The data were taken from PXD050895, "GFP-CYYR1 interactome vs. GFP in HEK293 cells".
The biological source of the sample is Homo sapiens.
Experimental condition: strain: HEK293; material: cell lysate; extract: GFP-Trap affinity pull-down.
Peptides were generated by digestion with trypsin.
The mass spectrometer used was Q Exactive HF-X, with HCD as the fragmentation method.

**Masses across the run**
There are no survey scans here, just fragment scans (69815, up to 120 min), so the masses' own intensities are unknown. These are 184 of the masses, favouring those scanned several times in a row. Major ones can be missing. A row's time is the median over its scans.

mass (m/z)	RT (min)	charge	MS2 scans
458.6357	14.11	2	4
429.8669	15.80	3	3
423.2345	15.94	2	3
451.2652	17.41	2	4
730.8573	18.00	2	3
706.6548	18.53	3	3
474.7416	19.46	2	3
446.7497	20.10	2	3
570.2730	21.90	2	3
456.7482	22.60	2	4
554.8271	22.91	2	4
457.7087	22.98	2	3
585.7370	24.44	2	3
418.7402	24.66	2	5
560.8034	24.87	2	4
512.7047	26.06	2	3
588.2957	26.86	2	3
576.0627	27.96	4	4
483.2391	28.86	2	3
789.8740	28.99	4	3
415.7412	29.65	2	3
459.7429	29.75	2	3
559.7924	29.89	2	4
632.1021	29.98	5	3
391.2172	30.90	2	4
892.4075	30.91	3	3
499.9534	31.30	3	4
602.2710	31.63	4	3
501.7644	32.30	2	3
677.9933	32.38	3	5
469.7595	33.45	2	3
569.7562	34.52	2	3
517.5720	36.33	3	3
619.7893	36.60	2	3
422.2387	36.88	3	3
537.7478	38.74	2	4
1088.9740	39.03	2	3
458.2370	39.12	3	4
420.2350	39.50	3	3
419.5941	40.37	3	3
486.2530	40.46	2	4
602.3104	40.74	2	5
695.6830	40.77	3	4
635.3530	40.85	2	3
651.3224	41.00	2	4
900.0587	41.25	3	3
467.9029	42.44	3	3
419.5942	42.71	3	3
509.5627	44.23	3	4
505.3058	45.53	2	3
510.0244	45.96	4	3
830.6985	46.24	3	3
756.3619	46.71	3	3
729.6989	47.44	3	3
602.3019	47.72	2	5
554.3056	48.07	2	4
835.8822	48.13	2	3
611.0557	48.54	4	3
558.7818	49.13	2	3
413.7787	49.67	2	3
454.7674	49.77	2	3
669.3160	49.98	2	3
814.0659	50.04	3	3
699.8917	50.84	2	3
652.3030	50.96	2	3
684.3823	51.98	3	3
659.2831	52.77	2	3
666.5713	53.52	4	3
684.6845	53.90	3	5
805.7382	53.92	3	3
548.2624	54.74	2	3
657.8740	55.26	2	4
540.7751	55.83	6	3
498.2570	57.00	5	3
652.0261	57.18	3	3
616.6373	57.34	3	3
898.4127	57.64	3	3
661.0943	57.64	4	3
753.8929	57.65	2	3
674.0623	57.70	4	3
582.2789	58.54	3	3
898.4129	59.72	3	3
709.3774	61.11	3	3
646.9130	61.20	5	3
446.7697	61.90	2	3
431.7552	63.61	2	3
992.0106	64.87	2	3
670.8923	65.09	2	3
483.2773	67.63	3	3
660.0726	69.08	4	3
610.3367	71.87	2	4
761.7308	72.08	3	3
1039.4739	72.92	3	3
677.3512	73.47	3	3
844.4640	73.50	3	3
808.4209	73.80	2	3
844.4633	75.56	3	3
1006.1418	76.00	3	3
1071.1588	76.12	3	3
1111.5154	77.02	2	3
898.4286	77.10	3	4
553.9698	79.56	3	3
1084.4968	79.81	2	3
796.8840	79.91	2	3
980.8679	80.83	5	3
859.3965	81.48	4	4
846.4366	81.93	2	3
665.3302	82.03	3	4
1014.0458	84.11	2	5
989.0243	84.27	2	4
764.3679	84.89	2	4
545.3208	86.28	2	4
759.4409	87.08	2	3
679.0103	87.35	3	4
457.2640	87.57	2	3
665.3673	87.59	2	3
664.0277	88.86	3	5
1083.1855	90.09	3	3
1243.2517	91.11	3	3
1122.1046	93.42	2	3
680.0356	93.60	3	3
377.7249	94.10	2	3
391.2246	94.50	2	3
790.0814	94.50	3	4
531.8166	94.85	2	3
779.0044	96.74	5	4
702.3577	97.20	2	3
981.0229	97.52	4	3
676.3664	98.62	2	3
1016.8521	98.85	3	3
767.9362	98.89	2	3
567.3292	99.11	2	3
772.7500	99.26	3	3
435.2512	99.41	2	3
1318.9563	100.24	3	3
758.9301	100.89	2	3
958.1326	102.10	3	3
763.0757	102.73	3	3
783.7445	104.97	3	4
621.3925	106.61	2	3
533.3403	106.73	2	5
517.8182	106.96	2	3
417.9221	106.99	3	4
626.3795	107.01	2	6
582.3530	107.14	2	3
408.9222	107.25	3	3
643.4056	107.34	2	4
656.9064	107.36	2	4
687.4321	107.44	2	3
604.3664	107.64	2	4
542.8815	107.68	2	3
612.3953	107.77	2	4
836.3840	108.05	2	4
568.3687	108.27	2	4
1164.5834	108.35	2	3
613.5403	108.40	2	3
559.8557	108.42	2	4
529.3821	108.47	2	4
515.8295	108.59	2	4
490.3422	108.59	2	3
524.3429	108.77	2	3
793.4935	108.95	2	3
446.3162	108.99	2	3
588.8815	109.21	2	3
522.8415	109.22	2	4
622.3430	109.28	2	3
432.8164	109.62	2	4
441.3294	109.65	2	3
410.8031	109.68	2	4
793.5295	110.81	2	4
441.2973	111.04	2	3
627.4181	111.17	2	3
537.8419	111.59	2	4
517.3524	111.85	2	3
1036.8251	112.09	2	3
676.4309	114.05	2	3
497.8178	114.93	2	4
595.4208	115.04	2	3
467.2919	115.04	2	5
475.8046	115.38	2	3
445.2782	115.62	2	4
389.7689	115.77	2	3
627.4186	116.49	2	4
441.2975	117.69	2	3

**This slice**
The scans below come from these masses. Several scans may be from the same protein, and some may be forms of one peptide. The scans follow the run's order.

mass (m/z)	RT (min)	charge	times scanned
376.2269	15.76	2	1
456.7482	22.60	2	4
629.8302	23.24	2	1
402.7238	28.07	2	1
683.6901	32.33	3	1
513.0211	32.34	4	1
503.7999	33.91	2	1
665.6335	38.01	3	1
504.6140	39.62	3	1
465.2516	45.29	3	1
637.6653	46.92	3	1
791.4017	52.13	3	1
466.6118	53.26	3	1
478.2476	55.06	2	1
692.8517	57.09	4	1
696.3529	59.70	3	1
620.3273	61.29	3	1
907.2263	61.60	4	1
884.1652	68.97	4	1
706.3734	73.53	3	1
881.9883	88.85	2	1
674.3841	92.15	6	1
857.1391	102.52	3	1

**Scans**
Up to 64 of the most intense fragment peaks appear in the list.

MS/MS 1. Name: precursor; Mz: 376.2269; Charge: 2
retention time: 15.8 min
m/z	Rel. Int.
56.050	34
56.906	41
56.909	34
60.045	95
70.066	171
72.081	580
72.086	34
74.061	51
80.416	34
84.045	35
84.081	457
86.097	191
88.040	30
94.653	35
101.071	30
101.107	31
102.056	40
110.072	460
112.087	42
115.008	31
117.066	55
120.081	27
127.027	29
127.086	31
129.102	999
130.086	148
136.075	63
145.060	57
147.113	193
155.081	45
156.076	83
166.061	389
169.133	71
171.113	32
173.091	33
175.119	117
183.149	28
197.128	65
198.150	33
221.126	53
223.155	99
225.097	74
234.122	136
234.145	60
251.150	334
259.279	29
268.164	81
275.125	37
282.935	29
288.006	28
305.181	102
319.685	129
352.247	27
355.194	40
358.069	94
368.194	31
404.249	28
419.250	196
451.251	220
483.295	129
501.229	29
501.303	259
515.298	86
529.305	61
Top hit: IHPVASK
Chance of being right: 0.99
Source protein: Uridine 5'-monophosphate synthase (UMPS, P11172)
Identified fragments:
imm S: 60.045
imm P: 70.066
imm V: 72.081
imm K-NH3: 84.081
imm L/I: 86.097
imm K: 101.107
imm H: 110.072
y1-H2O: 129.102
y1-NH3: 130.086
y1: 147.113
a2: 223.155
y2: 234.145
b2: 251.150
int PVA: 268.164
y3: 305.181
y6++: 319.685
y4: 404.249
y5-H2O: 483.295
y5: 501.303

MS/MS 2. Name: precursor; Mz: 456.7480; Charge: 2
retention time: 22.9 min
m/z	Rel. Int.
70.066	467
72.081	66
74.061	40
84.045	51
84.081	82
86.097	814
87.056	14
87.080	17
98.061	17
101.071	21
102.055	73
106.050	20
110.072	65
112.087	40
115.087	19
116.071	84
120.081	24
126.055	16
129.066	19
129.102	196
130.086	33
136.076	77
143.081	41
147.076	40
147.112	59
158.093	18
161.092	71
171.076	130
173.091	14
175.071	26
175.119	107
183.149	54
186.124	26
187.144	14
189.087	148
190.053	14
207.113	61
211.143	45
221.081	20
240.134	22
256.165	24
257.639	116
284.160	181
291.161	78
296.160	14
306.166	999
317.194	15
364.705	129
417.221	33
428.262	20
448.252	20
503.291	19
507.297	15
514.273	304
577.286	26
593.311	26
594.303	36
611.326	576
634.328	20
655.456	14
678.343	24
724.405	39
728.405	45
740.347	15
Top hit: STLPPGNAR
Chance of being right: 0.99
Source protein: Negative regulator of P-body association (NBDY, A0A0U1RRE5)
Identified fragments:
imm P: 70.066
imm T: 74.061
imm L/I: 86.097
imm N: 87.056
imm R-NH3: 112.087
y1-NH3: 158.093
a2: 161.092
b2-H2O: 171.076
y1: 175.119
int LP-CO: 183.149
b2: 189.087
int LP: 211.143
y5++: 257.639
b3-H2O: 284.160
y6++: 306.166
y4: 417.221
y5: 514.273
y6-NH3: 594.303
y6: 611.326
y7: 724.405

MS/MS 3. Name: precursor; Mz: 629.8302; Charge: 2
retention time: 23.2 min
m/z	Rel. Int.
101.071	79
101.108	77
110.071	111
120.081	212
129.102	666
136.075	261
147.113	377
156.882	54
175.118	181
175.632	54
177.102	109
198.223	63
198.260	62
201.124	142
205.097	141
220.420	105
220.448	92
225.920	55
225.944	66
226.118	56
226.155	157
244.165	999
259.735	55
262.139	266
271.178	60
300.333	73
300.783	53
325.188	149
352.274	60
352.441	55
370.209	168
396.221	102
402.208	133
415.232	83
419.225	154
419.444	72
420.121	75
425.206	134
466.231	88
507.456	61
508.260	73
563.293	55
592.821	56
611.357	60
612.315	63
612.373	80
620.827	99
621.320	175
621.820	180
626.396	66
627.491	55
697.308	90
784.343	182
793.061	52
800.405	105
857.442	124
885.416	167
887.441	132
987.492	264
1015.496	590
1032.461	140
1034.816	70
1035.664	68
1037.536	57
Top hit: SGTRPGPFSQPK
Chance of being right: 0.90
Source protein: MICAL-like protein 1 (MICALL1, Q8N3F8)
Identified fragments:
imm Q: 101.071
imm K: 101.108
imm F: 120.081
y1-H2O: 129.102
y1: 147.113
y2-H2O: 226.155
y2: 244.165
b4: 402.208
b10++: 508.260
precursor-H2O++: 620.827
precursor-NH3++: 621.320
precursor-NH3++ iso1: 621.820
b8: 800.405
y8: 857.442
b9: 887.441
b10: 1015.496

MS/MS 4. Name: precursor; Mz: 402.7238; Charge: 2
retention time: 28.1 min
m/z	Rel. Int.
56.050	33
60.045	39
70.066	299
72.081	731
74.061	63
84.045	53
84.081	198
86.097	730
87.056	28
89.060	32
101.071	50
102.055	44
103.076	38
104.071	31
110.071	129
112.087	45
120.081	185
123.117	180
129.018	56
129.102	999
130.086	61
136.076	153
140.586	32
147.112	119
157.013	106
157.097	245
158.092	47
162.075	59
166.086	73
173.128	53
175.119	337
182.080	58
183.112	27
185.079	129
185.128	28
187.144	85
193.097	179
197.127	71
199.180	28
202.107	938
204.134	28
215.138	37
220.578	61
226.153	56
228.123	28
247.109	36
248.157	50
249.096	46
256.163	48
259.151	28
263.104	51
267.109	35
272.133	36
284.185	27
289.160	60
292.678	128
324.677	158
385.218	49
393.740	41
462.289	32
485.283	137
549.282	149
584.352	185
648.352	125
Top hit: GVVM[+15.9949]LNR
Chance of being right: 0.40
Source protein: Tyrosine-protein phosphatase non-receptor type 1 (PTPN1, P18031), if the peptide is right
Identified fragments:
imm V: 72.081
imm L/I: 86.097
imm N: 87.056
imm R-NH3: 112.087
a2: 129.102
b2: 157.097
y1-NH3: 158.092
y1: 175.119
int VM[+15.9949]: 247.109
b3: 256.163
y2-NH3: 272.133
y2: 289.160
y5-CH4SO++: 292.678
y5++: 324.677
y3-NH3: 385.218
y4-CH4SO: 485.283
y4: 549.282
y5-CH4SO: 584.352
y5: 648.352

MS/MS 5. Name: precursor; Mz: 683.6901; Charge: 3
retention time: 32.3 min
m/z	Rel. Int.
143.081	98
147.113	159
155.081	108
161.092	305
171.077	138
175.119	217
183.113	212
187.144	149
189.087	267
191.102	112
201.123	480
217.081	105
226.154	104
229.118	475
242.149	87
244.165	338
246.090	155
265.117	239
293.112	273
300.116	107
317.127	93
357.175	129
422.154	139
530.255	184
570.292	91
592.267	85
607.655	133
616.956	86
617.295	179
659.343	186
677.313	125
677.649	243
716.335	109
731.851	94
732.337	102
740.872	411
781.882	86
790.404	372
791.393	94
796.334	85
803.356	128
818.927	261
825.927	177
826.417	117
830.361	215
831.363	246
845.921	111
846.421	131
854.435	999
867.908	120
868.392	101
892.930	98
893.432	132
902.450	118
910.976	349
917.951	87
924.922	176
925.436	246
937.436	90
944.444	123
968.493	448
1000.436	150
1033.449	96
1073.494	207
Top hit: IDIGAVYSHRPNQHNTVK
Chance of being right: 0.99
Source protein: DNA primase small subunit (PRIM1, P49642)
Identified fragments:
y1: 147.113
a2: 201.123
b2: 229.118
int IGA: 242.149
int DIGA: 357.175
y16+++: 607.655
y11++: 659.343
y12++: 740.872
y13++: 790.404
y14++: 825.927
y15-NH3++: 845.921
y15-NH3++ iso1: 846.421
y15++: 854.435
b16-H2O++: 893.432
b16++: 902.450
y16++: 910.976
y17++: 968.493

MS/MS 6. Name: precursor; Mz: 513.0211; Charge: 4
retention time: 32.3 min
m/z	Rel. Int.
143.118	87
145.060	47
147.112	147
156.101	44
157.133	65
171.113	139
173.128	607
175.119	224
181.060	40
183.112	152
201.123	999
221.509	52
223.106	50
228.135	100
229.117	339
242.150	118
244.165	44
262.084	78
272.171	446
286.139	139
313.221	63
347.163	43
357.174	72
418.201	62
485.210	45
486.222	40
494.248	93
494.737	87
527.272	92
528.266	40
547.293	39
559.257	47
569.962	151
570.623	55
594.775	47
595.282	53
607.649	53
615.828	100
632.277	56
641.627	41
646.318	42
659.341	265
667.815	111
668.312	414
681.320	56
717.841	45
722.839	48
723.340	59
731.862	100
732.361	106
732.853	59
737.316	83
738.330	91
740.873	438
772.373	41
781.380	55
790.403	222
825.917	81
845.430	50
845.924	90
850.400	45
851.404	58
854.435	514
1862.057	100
The same neutral mass as scan 5, in a different charge state and at about the same time. The peaks in common include that scan's b2, y1, y11++, y12++, y13++, y14++, y15++ and y16+++.
Top hit: IDIGAVYSHRPNQHNTVK
Chance of being right: 0.99
Source protein: DNA primase small subunit (PRIM1, P49642)
Identified fragments:
int IG-CO: 143.118
y1: 147.112
int IG: 171.113
a2: 201.123
int GAV: 228.135
b2: 229.117
int IGA: 242.150
int DIG: 286.139
int DIGA: 357.174
y12+++: 494.248
y13+++: 527.272
y9++: 547.293
y15+++: 569.962
y16+++: 607.649
y10++: 615.828
y11++: 659.341
y12-H2O++: 731.862
y12-NH3++: 732.361
y12++: 740.873
y13++: 790.403
y14++: 825.917
y15-H2O++: 845.430
y15-NH3++: 845.924
y15++: 854.435

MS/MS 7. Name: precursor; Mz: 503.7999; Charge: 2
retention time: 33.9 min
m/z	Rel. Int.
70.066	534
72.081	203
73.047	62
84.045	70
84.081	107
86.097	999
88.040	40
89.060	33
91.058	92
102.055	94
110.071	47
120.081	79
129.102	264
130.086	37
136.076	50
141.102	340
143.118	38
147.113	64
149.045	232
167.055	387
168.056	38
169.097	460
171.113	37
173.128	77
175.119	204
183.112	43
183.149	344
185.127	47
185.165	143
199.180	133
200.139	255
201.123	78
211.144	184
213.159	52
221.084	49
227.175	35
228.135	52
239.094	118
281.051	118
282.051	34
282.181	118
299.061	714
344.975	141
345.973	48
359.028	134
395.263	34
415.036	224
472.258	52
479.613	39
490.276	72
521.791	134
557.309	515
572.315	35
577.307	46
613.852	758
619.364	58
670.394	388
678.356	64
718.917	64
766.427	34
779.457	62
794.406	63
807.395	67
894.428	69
Top hit: NIEVYKLK
Chance of being right: 0.80
Source protein: Lariat debranching enzyme (DBR1, Q9UK59), if the peptide is right
Identified fragments:
imm V: 72.081
imm E-H2O: 84.045
imm K-NH3: 84.081
imm L/I: 86.097
imm E: 102.055
y1-H2O: 129.102
y1-NH3: 130.086
imm Y: 136.076
y1: 147.113
a2: 200.139
b2: 228.135
y6: 779.457
Further peaks fit a co-eluting peptide: LSETSPAFR, 2+, precursor 504.26. Ions: y1 175.119, b2 201.123, y4 490.276, y5 577.307, y6 678.356, y7 807.395, y8 894.428

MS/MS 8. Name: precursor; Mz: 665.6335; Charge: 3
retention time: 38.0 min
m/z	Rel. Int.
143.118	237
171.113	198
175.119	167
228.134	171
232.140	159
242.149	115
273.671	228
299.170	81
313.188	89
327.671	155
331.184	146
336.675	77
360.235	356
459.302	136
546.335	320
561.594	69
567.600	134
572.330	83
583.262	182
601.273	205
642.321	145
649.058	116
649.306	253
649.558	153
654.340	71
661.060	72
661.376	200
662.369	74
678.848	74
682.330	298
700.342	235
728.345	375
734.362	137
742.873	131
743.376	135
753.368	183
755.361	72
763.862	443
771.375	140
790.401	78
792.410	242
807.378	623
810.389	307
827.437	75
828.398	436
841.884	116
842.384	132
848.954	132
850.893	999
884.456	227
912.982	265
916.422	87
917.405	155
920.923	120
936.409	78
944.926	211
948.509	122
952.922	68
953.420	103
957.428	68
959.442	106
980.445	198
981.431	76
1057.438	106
Top hit: RRNQAIYAAVDDDDDDAA as its M+1 isotope
Chance of being right: 0.50
Source protein: Lariat debranching enzyme (DBR1, Q9UK59), if the peptide is right
Identified fragments:
b10++: 572.330
b12-NH3++: 678.848
b15-H2O++: 850.893
b16++: 917.405
b17++: 952.922
b17++ iso1: 953.420

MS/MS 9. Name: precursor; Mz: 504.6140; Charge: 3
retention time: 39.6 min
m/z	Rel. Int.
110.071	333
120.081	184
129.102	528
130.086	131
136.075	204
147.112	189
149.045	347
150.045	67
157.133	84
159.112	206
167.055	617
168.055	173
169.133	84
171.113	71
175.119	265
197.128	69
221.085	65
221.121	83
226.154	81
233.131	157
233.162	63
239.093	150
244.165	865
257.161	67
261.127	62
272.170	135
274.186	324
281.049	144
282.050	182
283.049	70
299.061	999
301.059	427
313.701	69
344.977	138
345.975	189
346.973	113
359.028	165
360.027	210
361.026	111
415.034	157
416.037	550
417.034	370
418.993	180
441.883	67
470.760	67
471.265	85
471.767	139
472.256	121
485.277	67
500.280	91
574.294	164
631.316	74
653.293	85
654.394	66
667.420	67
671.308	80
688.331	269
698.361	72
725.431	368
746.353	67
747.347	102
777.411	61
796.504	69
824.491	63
Top hit: VGDRILAVNGQDVR
Chance of being right: 0.90
Source protein: Protein scribble homolog (SCRIB, Q14160)
Identified fragments:
a2: 129.102
y1: 175.119
y2-NH3: 257.161
y2: 274.186
y5: 574.294
b6: 654.394
y6-NH3: 671.308
y6: 688.331
y13-NH3++: 698.361
b7: 725.431
a8: 796.504
b8: 824.491

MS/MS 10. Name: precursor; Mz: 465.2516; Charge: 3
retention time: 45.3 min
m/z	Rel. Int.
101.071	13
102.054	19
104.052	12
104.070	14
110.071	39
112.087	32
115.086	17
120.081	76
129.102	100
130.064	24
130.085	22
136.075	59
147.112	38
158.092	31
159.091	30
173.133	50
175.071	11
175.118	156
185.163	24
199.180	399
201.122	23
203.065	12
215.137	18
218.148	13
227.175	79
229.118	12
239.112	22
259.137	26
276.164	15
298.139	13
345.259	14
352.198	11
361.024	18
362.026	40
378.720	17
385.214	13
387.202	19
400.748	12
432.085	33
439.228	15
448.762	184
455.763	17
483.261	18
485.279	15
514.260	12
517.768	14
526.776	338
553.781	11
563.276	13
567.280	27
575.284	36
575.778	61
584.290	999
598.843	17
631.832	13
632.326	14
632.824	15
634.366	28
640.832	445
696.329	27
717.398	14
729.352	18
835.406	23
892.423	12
Top hit: LLDSLREQYTR
Chance of being right: 0.99
Source protein: SEC14 domain and spectrin repeat-containing protein 1 (SESTD1, Q86VW0)
Identified fragments:
imm Q: 101.071
imm E: 102.054
imm R-NH3: 112.087
imm Y: 136.075
y1-NH3: 158.092
int DS-CO: 175.071
y1: 175.118
a2: 199.180
int SL: 201.122
int DS: 203.065
b2: 227.175
int LD: 229.118
y2-NH3: 259.137
y2: 276.164
y3: 439.228
y7++: 483.261
y8-H2O++: 517.768
y8++: 526.776
y9-H2O++: 575.284
y9-NH3++: 575.778
y9++: 584.290
y10-H2O++: 631.832
y10++: 640.832
y5: 696.329
y6-NH3: 835.406

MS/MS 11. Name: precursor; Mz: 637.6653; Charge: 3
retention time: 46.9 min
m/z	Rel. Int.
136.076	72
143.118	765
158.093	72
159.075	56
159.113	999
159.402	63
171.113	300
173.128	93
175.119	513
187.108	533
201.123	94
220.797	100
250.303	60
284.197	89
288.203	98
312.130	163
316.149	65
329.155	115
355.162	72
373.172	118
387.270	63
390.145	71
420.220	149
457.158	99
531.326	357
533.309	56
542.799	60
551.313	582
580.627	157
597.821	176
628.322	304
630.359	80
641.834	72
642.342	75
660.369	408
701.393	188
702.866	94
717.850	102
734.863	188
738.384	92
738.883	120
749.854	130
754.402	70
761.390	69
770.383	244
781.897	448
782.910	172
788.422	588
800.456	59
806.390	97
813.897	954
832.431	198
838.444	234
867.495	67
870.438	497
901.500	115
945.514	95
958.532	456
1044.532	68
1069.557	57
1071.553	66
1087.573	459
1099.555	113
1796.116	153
Top hit: GIISAADRLEAAEM[+15.9949]YRK as its M+1 isotope
Chance of being right: 0.80
Source protein: Uridine 5'-monophosphate synthase (UMPS, P11172), if the peptide is right
Identified fragments:
imm Y: 136.076
a2: 143.118
b2: 171.113
b3: 284.197
y15+++: 580.627
b7: 628.322
y10++: 641.834
y12-CH4SO++: 702.866
y12++: 734.863
y13-CH4SO++: 738.384
y13-CH4SO++ iso1: 738.883
y13++: 770.383
y14-CH4SO++: 781.897
y14++: 813.897
y15-CH4SO++: 838.444
y15++: 870.438

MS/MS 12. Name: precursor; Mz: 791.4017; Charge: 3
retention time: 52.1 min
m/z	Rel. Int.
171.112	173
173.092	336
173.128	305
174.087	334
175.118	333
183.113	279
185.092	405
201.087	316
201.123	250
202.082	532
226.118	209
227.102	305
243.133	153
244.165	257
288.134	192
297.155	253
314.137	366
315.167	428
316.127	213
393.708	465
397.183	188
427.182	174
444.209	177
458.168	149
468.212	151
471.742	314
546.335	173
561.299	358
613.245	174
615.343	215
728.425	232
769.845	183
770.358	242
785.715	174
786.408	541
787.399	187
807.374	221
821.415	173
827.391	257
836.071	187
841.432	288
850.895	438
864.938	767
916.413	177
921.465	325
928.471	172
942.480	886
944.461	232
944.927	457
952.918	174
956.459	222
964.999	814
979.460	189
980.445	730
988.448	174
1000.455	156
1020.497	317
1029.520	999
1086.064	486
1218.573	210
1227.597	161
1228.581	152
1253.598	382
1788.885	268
Top hit: NSLESISSIDRELSPEGPGKEK
Chance of being right: 0.90
Source protein: Protein scribble homolog (SCRIB, Q14160)
Identified fragments:
a2: 174.087
b2: 202.082
b3-H2O: 297.155
b3: 315.167
b4-NH3: 427.182
b4: 444.209
y6: 615.343
precursor-NH3+++: 785.715
y15++: 821.415
y8: 841.432
y16++: 864.938
y9: 928.471
b18++: 956.459
y18++: 964.999
y19-H2O++: 1020.497
y19++: 1029.520
y20++: 1086.064

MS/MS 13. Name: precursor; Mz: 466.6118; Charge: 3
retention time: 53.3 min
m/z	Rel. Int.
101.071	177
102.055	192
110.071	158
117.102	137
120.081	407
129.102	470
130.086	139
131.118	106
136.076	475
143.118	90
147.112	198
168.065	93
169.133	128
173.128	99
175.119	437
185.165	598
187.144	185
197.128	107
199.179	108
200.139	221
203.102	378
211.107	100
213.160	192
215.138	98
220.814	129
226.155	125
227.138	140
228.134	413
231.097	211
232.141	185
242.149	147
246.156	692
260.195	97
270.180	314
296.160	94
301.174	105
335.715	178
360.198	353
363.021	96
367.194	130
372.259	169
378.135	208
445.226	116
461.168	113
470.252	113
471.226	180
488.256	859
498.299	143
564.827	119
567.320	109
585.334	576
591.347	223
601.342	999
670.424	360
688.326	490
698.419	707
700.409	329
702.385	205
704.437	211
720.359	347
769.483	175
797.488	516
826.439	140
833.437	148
Top hit: LRLDSIVIQQGR
Chance of being right: 0.99
Source protein: SWI/SNF-related matrix-associated actin-dependent regulator of chromatin subfamily A member 5 (SMARCA5, O60264) (or a close relative)
Identified fragments:
imm Q: 101.071
y1: 175.119
y2: 232.141
y5++: 301.174
y3: 360.198
y4-NH3: 471.226
y4: 488.256
b4: 498.299
y10++: 564.827
b5-H2O: 567.320
b5: 585.334
y5: 601.342
a6: 670.424
b6: 698.419
y6: 700.409
b7: 797.488

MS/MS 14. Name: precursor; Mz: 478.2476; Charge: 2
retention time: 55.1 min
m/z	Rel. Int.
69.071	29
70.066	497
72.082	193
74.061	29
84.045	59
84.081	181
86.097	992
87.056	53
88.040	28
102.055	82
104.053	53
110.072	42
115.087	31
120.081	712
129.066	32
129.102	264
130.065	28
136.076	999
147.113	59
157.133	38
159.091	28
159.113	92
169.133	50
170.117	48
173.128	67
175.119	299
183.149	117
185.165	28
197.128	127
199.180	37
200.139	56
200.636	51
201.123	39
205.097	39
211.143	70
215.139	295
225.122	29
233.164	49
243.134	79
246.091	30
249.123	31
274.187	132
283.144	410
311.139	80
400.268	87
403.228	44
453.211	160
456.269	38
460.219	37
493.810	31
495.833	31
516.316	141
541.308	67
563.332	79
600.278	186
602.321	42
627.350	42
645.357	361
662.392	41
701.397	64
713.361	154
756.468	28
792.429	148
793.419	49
Top hit: YFELEVR
Chance of being right: 0.98
Source protein: Protein scribble homolog (SCRIB, Q14160)
Identified fragments:
imm V: 72.082
imm E-H2O: 84.045
imm L/I: 86.097
imm E: 102.055
imm F: 120.081
imm Y: 136.076
y1: 175.119
int EL-CO: 215.139
int EL-H2O: 225.122
int EL: 243.134
y2: 274.187
a2: 283.144
b2: 311.139
y3: 403.228
y4: 516.316
y5-H2O: 627.350
y5: 645.357
y6: 792.429

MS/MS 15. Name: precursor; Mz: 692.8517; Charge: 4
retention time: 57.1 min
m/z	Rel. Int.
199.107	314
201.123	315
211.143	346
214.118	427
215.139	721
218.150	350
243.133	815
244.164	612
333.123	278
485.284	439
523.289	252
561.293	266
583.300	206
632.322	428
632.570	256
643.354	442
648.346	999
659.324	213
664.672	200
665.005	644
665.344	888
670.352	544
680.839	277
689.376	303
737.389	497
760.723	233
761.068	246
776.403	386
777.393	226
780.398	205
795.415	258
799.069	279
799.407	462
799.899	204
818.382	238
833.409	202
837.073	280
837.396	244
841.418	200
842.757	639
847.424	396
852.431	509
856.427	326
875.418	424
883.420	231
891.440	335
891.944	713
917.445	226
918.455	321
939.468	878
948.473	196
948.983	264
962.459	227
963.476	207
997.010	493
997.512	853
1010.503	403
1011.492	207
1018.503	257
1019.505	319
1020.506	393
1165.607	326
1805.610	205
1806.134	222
Top hit: no peptide assigned

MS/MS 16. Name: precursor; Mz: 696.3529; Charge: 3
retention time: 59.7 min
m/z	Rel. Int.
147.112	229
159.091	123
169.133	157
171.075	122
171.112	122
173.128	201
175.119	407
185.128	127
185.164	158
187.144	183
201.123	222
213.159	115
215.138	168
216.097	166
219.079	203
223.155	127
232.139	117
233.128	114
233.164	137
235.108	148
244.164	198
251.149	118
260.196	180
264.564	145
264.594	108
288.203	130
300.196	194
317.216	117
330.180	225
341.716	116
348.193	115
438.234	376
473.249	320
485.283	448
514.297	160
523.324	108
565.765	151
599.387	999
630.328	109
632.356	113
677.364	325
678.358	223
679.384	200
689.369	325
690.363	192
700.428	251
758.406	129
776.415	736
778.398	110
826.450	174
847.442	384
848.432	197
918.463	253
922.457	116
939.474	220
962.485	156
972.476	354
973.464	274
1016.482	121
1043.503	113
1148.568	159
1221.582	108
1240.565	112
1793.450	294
Top hit: KGNTLYVYGEDM[+15.9949]TPTLLR
Chance of being right: 0.99
Source protein: Negative elongation factor E (NELFE, P18615)
Identified fragments:
y1: 175.119
y2: 288.203
y5++: 300.196
b6-H2O++: 330.180
y6-H2O++: 341.716
y8-NH3++: 473.249
b5: 514.297
y5: 599.387
b6: 677.364
precursor-H2O+++: 690.363
y6: 700.428
b7-H2O: 758.406
b7: 776.415
b8-NH3: 922.457
y8: 962.485
y10: 1148.568
b11: 1240.565

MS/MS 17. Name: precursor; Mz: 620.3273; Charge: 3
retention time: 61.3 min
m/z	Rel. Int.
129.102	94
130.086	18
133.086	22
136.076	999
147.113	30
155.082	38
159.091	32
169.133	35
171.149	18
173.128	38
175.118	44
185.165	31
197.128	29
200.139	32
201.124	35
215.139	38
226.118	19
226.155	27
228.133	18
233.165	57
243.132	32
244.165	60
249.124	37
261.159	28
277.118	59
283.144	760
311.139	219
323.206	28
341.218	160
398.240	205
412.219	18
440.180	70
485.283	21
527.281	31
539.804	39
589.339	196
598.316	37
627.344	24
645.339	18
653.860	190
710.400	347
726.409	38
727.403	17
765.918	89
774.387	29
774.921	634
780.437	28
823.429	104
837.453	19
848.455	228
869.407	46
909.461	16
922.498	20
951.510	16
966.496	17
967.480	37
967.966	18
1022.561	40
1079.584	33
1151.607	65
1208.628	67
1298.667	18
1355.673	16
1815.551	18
Top hit: YFELEVRVPQAEGPPK
Chance of being right: 0.99
Source protein: Protein scribble homolog (SCRIB, Q14160)
Identified fragments:
y1-H2O: 129.102
y1-NH3: 130.086
imm Y: 136.076
y1: 147.113
int GP: 155.082
int VP-CO: 169.133
int VP: 197.128
int EL-CO: 215.139
int PQ: 226.118
y2-H2O: 226.155
int EL: 243.132
y2: 244.165
int FE-CO: 249.124
int FE: 277.118
a2: 283.144
b2: 311.139
y3-H2O: 323.206
y3: 341.218
y4: 398.240
y8++: 412.219
b3: 440.180
y5: 527.281
y10++: 539.804
y11++: 589.339
y6: 598.316
y12-NH3++: 645.339
y12++: 653.860
y13++: 710.400
y14-H2O++: 765.918
y14++: 774.921
y8: 823.429
y15++: 848.455
y9: 922.498

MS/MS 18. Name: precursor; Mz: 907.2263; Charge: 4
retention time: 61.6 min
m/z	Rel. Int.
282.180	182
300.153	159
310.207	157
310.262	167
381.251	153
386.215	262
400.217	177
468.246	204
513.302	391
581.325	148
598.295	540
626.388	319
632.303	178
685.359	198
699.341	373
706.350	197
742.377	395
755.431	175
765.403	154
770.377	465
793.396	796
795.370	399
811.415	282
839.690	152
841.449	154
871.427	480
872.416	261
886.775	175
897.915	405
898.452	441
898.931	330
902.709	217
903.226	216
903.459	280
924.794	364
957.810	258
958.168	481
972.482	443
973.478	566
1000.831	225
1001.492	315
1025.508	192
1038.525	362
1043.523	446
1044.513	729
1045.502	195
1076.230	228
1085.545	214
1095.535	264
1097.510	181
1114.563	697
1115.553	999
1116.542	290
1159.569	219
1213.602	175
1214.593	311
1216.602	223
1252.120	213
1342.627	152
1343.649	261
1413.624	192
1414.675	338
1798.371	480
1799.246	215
Top hit: VGDKLLEVNGVALQGAEHHEAVEALRGAGTAVQMR
Chance of being right: 0.90
Source protein: Protein scribble homolog (SCRIB, Q14160)
Identified fragments:
int EAV: 300.153
b4: 400.217
b5: 513.302
b6: 626.388
b7: 755.431
y15++: 765.403
y9-H2O: 872.416
y26+++: 886.775
y17++: 898.452
precursor-H2O++++: 902.709
y27+++: 924.794
y28+++: 957.810
y29+++: 1000.831
y30+++: 1038.525
y31+++: 1076.230
y21++: 1095.535
y22++: 1159.569

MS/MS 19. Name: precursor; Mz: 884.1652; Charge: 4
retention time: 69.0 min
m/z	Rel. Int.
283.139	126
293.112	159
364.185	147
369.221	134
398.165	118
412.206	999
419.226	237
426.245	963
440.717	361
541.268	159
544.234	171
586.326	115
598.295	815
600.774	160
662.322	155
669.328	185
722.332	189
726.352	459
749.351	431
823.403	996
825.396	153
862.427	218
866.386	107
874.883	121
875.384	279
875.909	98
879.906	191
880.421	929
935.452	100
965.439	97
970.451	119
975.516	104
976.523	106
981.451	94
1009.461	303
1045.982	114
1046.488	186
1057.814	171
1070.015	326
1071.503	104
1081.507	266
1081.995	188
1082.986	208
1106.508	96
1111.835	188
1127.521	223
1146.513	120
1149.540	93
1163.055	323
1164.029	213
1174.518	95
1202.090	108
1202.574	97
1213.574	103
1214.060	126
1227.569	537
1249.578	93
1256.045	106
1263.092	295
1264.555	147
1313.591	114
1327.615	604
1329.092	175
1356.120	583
Top hit: SLYESFVSSSDRLRELGPDGEEAEGPGAGDGPPR
Chance of being right: 0.90
Source protein: Negative elongation factor E (NELFE, P18615)
Identified fragments:
int GPGA: 283.139
int YE: 293.112
b3: 364.185
y3: 369.221
int PGAGD: 398.165
y9++: 412.206
y4: 426.245
y10++: 440.717
y5: 541.268
y6: 598.295
y7: 669.328
y8: 726.352
y9: 823.403
y10-H2O: 862.427
precursor-NH3++++: 879.906
y10: 880.421
b16++: 935.452
y11: 1009.461
b19++: 1070.015
y32+++: 1111.835
y33+++: 1149.540
b21++: 1163.055
b22++: 1227.569
b23++: 1263.092
b24++: 1327.615
b25++: 1356.120

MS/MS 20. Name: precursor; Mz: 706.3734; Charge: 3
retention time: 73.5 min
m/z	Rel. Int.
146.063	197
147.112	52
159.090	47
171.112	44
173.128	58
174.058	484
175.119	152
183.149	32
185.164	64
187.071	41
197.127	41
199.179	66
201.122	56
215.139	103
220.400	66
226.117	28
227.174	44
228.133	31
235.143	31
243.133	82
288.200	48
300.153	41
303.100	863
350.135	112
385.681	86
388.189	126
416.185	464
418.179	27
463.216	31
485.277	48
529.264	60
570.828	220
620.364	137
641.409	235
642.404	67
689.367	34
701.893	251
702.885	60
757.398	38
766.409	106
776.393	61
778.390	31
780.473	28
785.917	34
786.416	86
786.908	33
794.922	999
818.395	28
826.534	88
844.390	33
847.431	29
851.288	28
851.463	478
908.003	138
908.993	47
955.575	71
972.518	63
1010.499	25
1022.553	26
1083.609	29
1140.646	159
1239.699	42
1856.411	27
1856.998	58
Top hit: [+42.0106]-MELLGEYVGQEGKPQKLR
Chance of being right: 0.99
Source protein: EKC/KEOPS complex subunit GON7 (GON7, Q9BXV9)
Identified fragments:
a1: 146.063
int LG: 171.112
b1: 174.058
y1: 175.119
int GE: 187.071
int LL-CO: 199.179
int EL-CO: 215.139
int PQ: 226.117
int LL: 227.174
int EL: 243.133
y2: 288.200
int LGE: 300.153
b2: 303.100
int GEY: 350.135
a3: 388.189
b3: 416.185
int LGEY: 463.216
b4: 529.264
y10++: 570.828
y11++: 620.364
y5: 641.409
y12++: 701.893
y13-H2O++: 757.398
y13++: 766.409
b14-H2O++: 778.390
y14-H2O++: 785.917
y14-NH3++: 786.416
y14++: 794.922
y7: 826.534
y15++: 851.463
y16++: 908.003
y8: 955.575
y17++: 972.518
y9: 1083.609
y10: 1140.646
y11: 1239.699

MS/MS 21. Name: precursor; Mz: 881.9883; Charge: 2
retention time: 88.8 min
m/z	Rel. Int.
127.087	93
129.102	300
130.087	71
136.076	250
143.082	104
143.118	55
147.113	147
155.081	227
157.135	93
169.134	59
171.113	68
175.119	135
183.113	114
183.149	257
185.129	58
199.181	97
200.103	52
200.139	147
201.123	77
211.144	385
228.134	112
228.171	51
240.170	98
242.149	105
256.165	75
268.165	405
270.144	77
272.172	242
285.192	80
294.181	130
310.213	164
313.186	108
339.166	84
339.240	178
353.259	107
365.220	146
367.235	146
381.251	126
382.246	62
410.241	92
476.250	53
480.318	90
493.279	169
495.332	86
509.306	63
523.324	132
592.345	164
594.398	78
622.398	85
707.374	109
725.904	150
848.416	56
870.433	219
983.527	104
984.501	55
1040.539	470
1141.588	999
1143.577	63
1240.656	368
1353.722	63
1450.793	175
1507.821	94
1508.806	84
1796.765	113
Top hit: AALGPLVTGLYDVQAFK
Chance of being right: 0.99
Source protein: Uridine 5'-monophosphate synthase (UMPS, P11172)
Identified fragments:
int GP-CO: 127.087
y1-H2O: 129.102
y1-NH3: 130.087
imm Y: 136.076
b2: 143.082
int LG-CO: 143.118
y1: 147.113
int GP: 155.081
int AL-CO: 157.135
int LG: 171.113
int VT-H2O: 183.113
int PL-CO: 183.149
int AL: 185.129
int QA: 200.103
int VQ-CO: 200.139
int VT: 201.123
int PL: 211.144
int VQ: 228.134
a3: 228.171
int ALG: 242.149
b3: 256.165
int LGP: 268.165
a4: 285.192
y2: 294.181
int PLV: 310.213
b4: 313.186
y3: 365.220
int GPLV: 367.235
int LGPL: 381.251
a5: 382.246
b5: 410.241
y4-NH3: 476.250
y4: 493.279
a6: 495.332
b6: 523.324
y5: 592.345
a7: 594.398
b7: 622.398
y6: 707.374
y13++: 725.904
y7: 870.433
y8: 983.527
y9: 1040.539
y10: 1141.588
y11: 1240.656
y13: 1450.793
y14: 1507.821

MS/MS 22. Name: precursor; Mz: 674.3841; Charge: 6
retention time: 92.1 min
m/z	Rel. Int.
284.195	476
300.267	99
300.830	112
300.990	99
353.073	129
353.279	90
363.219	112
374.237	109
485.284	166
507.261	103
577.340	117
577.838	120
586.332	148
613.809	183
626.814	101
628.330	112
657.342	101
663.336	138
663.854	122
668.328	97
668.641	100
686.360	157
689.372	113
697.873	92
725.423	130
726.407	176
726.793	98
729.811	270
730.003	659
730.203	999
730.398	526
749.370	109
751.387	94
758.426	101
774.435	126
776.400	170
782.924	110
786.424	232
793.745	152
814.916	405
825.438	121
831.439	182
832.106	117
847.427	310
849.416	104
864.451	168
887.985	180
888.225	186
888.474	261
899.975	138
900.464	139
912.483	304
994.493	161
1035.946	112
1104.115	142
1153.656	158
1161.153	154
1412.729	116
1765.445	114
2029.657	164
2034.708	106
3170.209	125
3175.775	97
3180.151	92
Top hit: LAVLPPELAHTTELHVLDVAGNRLQSLPFALTHLNLK
Chance of being right: 0.60
Source protein: Protein scribble homolog (SCRIB, Q14160), if the peptide is right
Identified fragments:
b3: 284.195
y6++: 363.219
y3: 374.237
y10++: 577.340
y10++ iso1: 577.838
y6: 725.423
b21+++: 726.407
y20++: 1104.115
y10: 1153.656
y32-H2O++: 1765.445

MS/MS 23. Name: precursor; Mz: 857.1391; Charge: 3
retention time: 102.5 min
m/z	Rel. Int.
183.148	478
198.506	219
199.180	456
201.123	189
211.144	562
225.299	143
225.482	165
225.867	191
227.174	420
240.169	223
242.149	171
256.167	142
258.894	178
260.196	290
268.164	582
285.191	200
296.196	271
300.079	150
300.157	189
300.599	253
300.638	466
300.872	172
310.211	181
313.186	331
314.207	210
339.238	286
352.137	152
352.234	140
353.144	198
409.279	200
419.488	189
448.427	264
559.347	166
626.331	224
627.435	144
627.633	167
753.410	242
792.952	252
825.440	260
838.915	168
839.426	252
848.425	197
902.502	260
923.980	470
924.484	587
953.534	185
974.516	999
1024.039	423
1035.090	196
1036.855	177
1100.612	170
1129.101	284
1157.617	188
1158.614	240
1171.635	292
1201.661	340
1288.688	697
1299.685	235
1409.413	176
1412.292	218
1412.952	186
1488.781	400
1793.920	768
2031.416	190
Relative to scan 21, this peptide measures about 806.43 Da heavier. Shared peaks include scan 21's b3 and b4. Shifted by that mass, divided by the ion's charge: that scan's y1 to 953.534 (y8 here), y2 to 1100.612 (y9 here), y4 to 1299.685 (y11 here), y13++ to 1129.101 (y20++ here).
Top hit: AALGPLVTGLYDVQAFKFGDFVLK
Chance of being right: 0.90
Source protein: Uridine 5'-monophosphate synthase (UMPS, P11172)
Identified fragments:
int ALG: 242.149
b3: 256.167
y2: 260.196
int LGP: 268.164
a4: 285.191
int LVT-H2O: 296.196
int PLV: 310.211
b4: 313.186
int LVT: 314.207
y7: 825.440
y14++: 838.915
y16++: 923.980
y16++ iso1: 924.484
y8: 953.534
y17++: 974.516
y18++: 1024.039
y9: 1100.612
y20++: 1129.101
y21++: 1157.617
b12: 1171.635
y11: 1299.685

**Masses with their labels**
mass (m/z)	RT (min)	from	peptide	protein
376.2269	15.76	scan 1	IHPVASK	UMPS
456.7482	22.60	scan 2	STLPPGNAR	NBDY
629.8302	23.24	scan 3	SGTRPGPFSQPK	MICALL1
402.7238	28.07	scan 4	GVVM[+15.9949]LNR (only a guess)	PTPN1, if the peptide is right
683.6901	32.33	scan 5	IDIGAVYSHRPNQHNTVK	PRIM1
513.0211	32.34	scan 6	IDIGAVYSHRPNQHNTVK	PRIM1
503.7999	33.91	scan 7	NIEVYKLK (uncertain)	DBR1, if the peptide is right
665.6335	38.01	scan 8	RRNQAIYAAVDDDDDDAA as its M+1 isotope (uncertain)	DBR1, if the peptide is right
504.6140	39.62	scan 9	VGDRILAVNGQDVR	SCRIB
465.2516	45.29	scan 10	LLDSLREQYTR	SESTD1
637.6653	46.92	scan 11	GIISAADRLEAAEM[+15.9949]YRK as its M+1 isotope (uncertain)	UMPS, if the peptide is right
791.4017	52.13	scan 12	NSLESISSIDRELSPEGPGKEK	SCRIB
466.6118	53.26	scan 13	LRLDSIVIQQGR	SMARCA5 (or a close relative)
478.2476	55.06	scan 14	YFELEVR	SCRIB
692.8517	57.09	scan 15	unlabelled	-
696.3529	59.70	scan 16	KGNTLYVYGEDM[+15.9949]TPTLLR	NELFE
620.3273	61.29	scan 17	YFELEVRVPQAEGPPK	SCRIB
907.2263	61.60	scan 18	VGDKLLEVNGVALQGAEHHEAVEALRGAGTAVQMR	SCRIB
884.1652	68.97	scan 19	SLYESFVSSSDRLRELGPDGEEAEGPGAGDGPPR	NELFE
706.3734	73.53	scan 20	[+42.0106]-MELLGEYVGQEGKPQKLR	GON7
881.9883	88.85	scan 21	AALGPLVTGLYDVQAFK	UMPS
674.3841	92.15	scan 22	LAVLPPELAHTTELHVLDVAGNRLQSLPFALTHLNLK (uncertain)	SCRIB, if the peptide is right
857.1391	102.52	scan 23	AALGPLVTGLYDVQAFKFGDFVLK	UMPS

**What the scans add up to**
- Scans 1, 21 and 23: 3 peptides of Uridine 5'-monophosphate synthase (UMPS, P11172). These scans cover residues 6-29 and 236-242 of its 480 residues. Scan 11 may belong here too.
- Scans 9, 12, 14, 17 and 18: 5 peptides of Protein scribble homolog (SCRIB, Q14160). These scans cover residues 776-810, 1054-1067, 1219-1240 and 1360-1375 of its 1655 residues. Scan 22 may belong here too.
- Scans 16 and 19: 2 peptides of Negative elongation factor E (NELFE, P18615). These scans cover residues 131-164 and 260-277 of its 380 residues.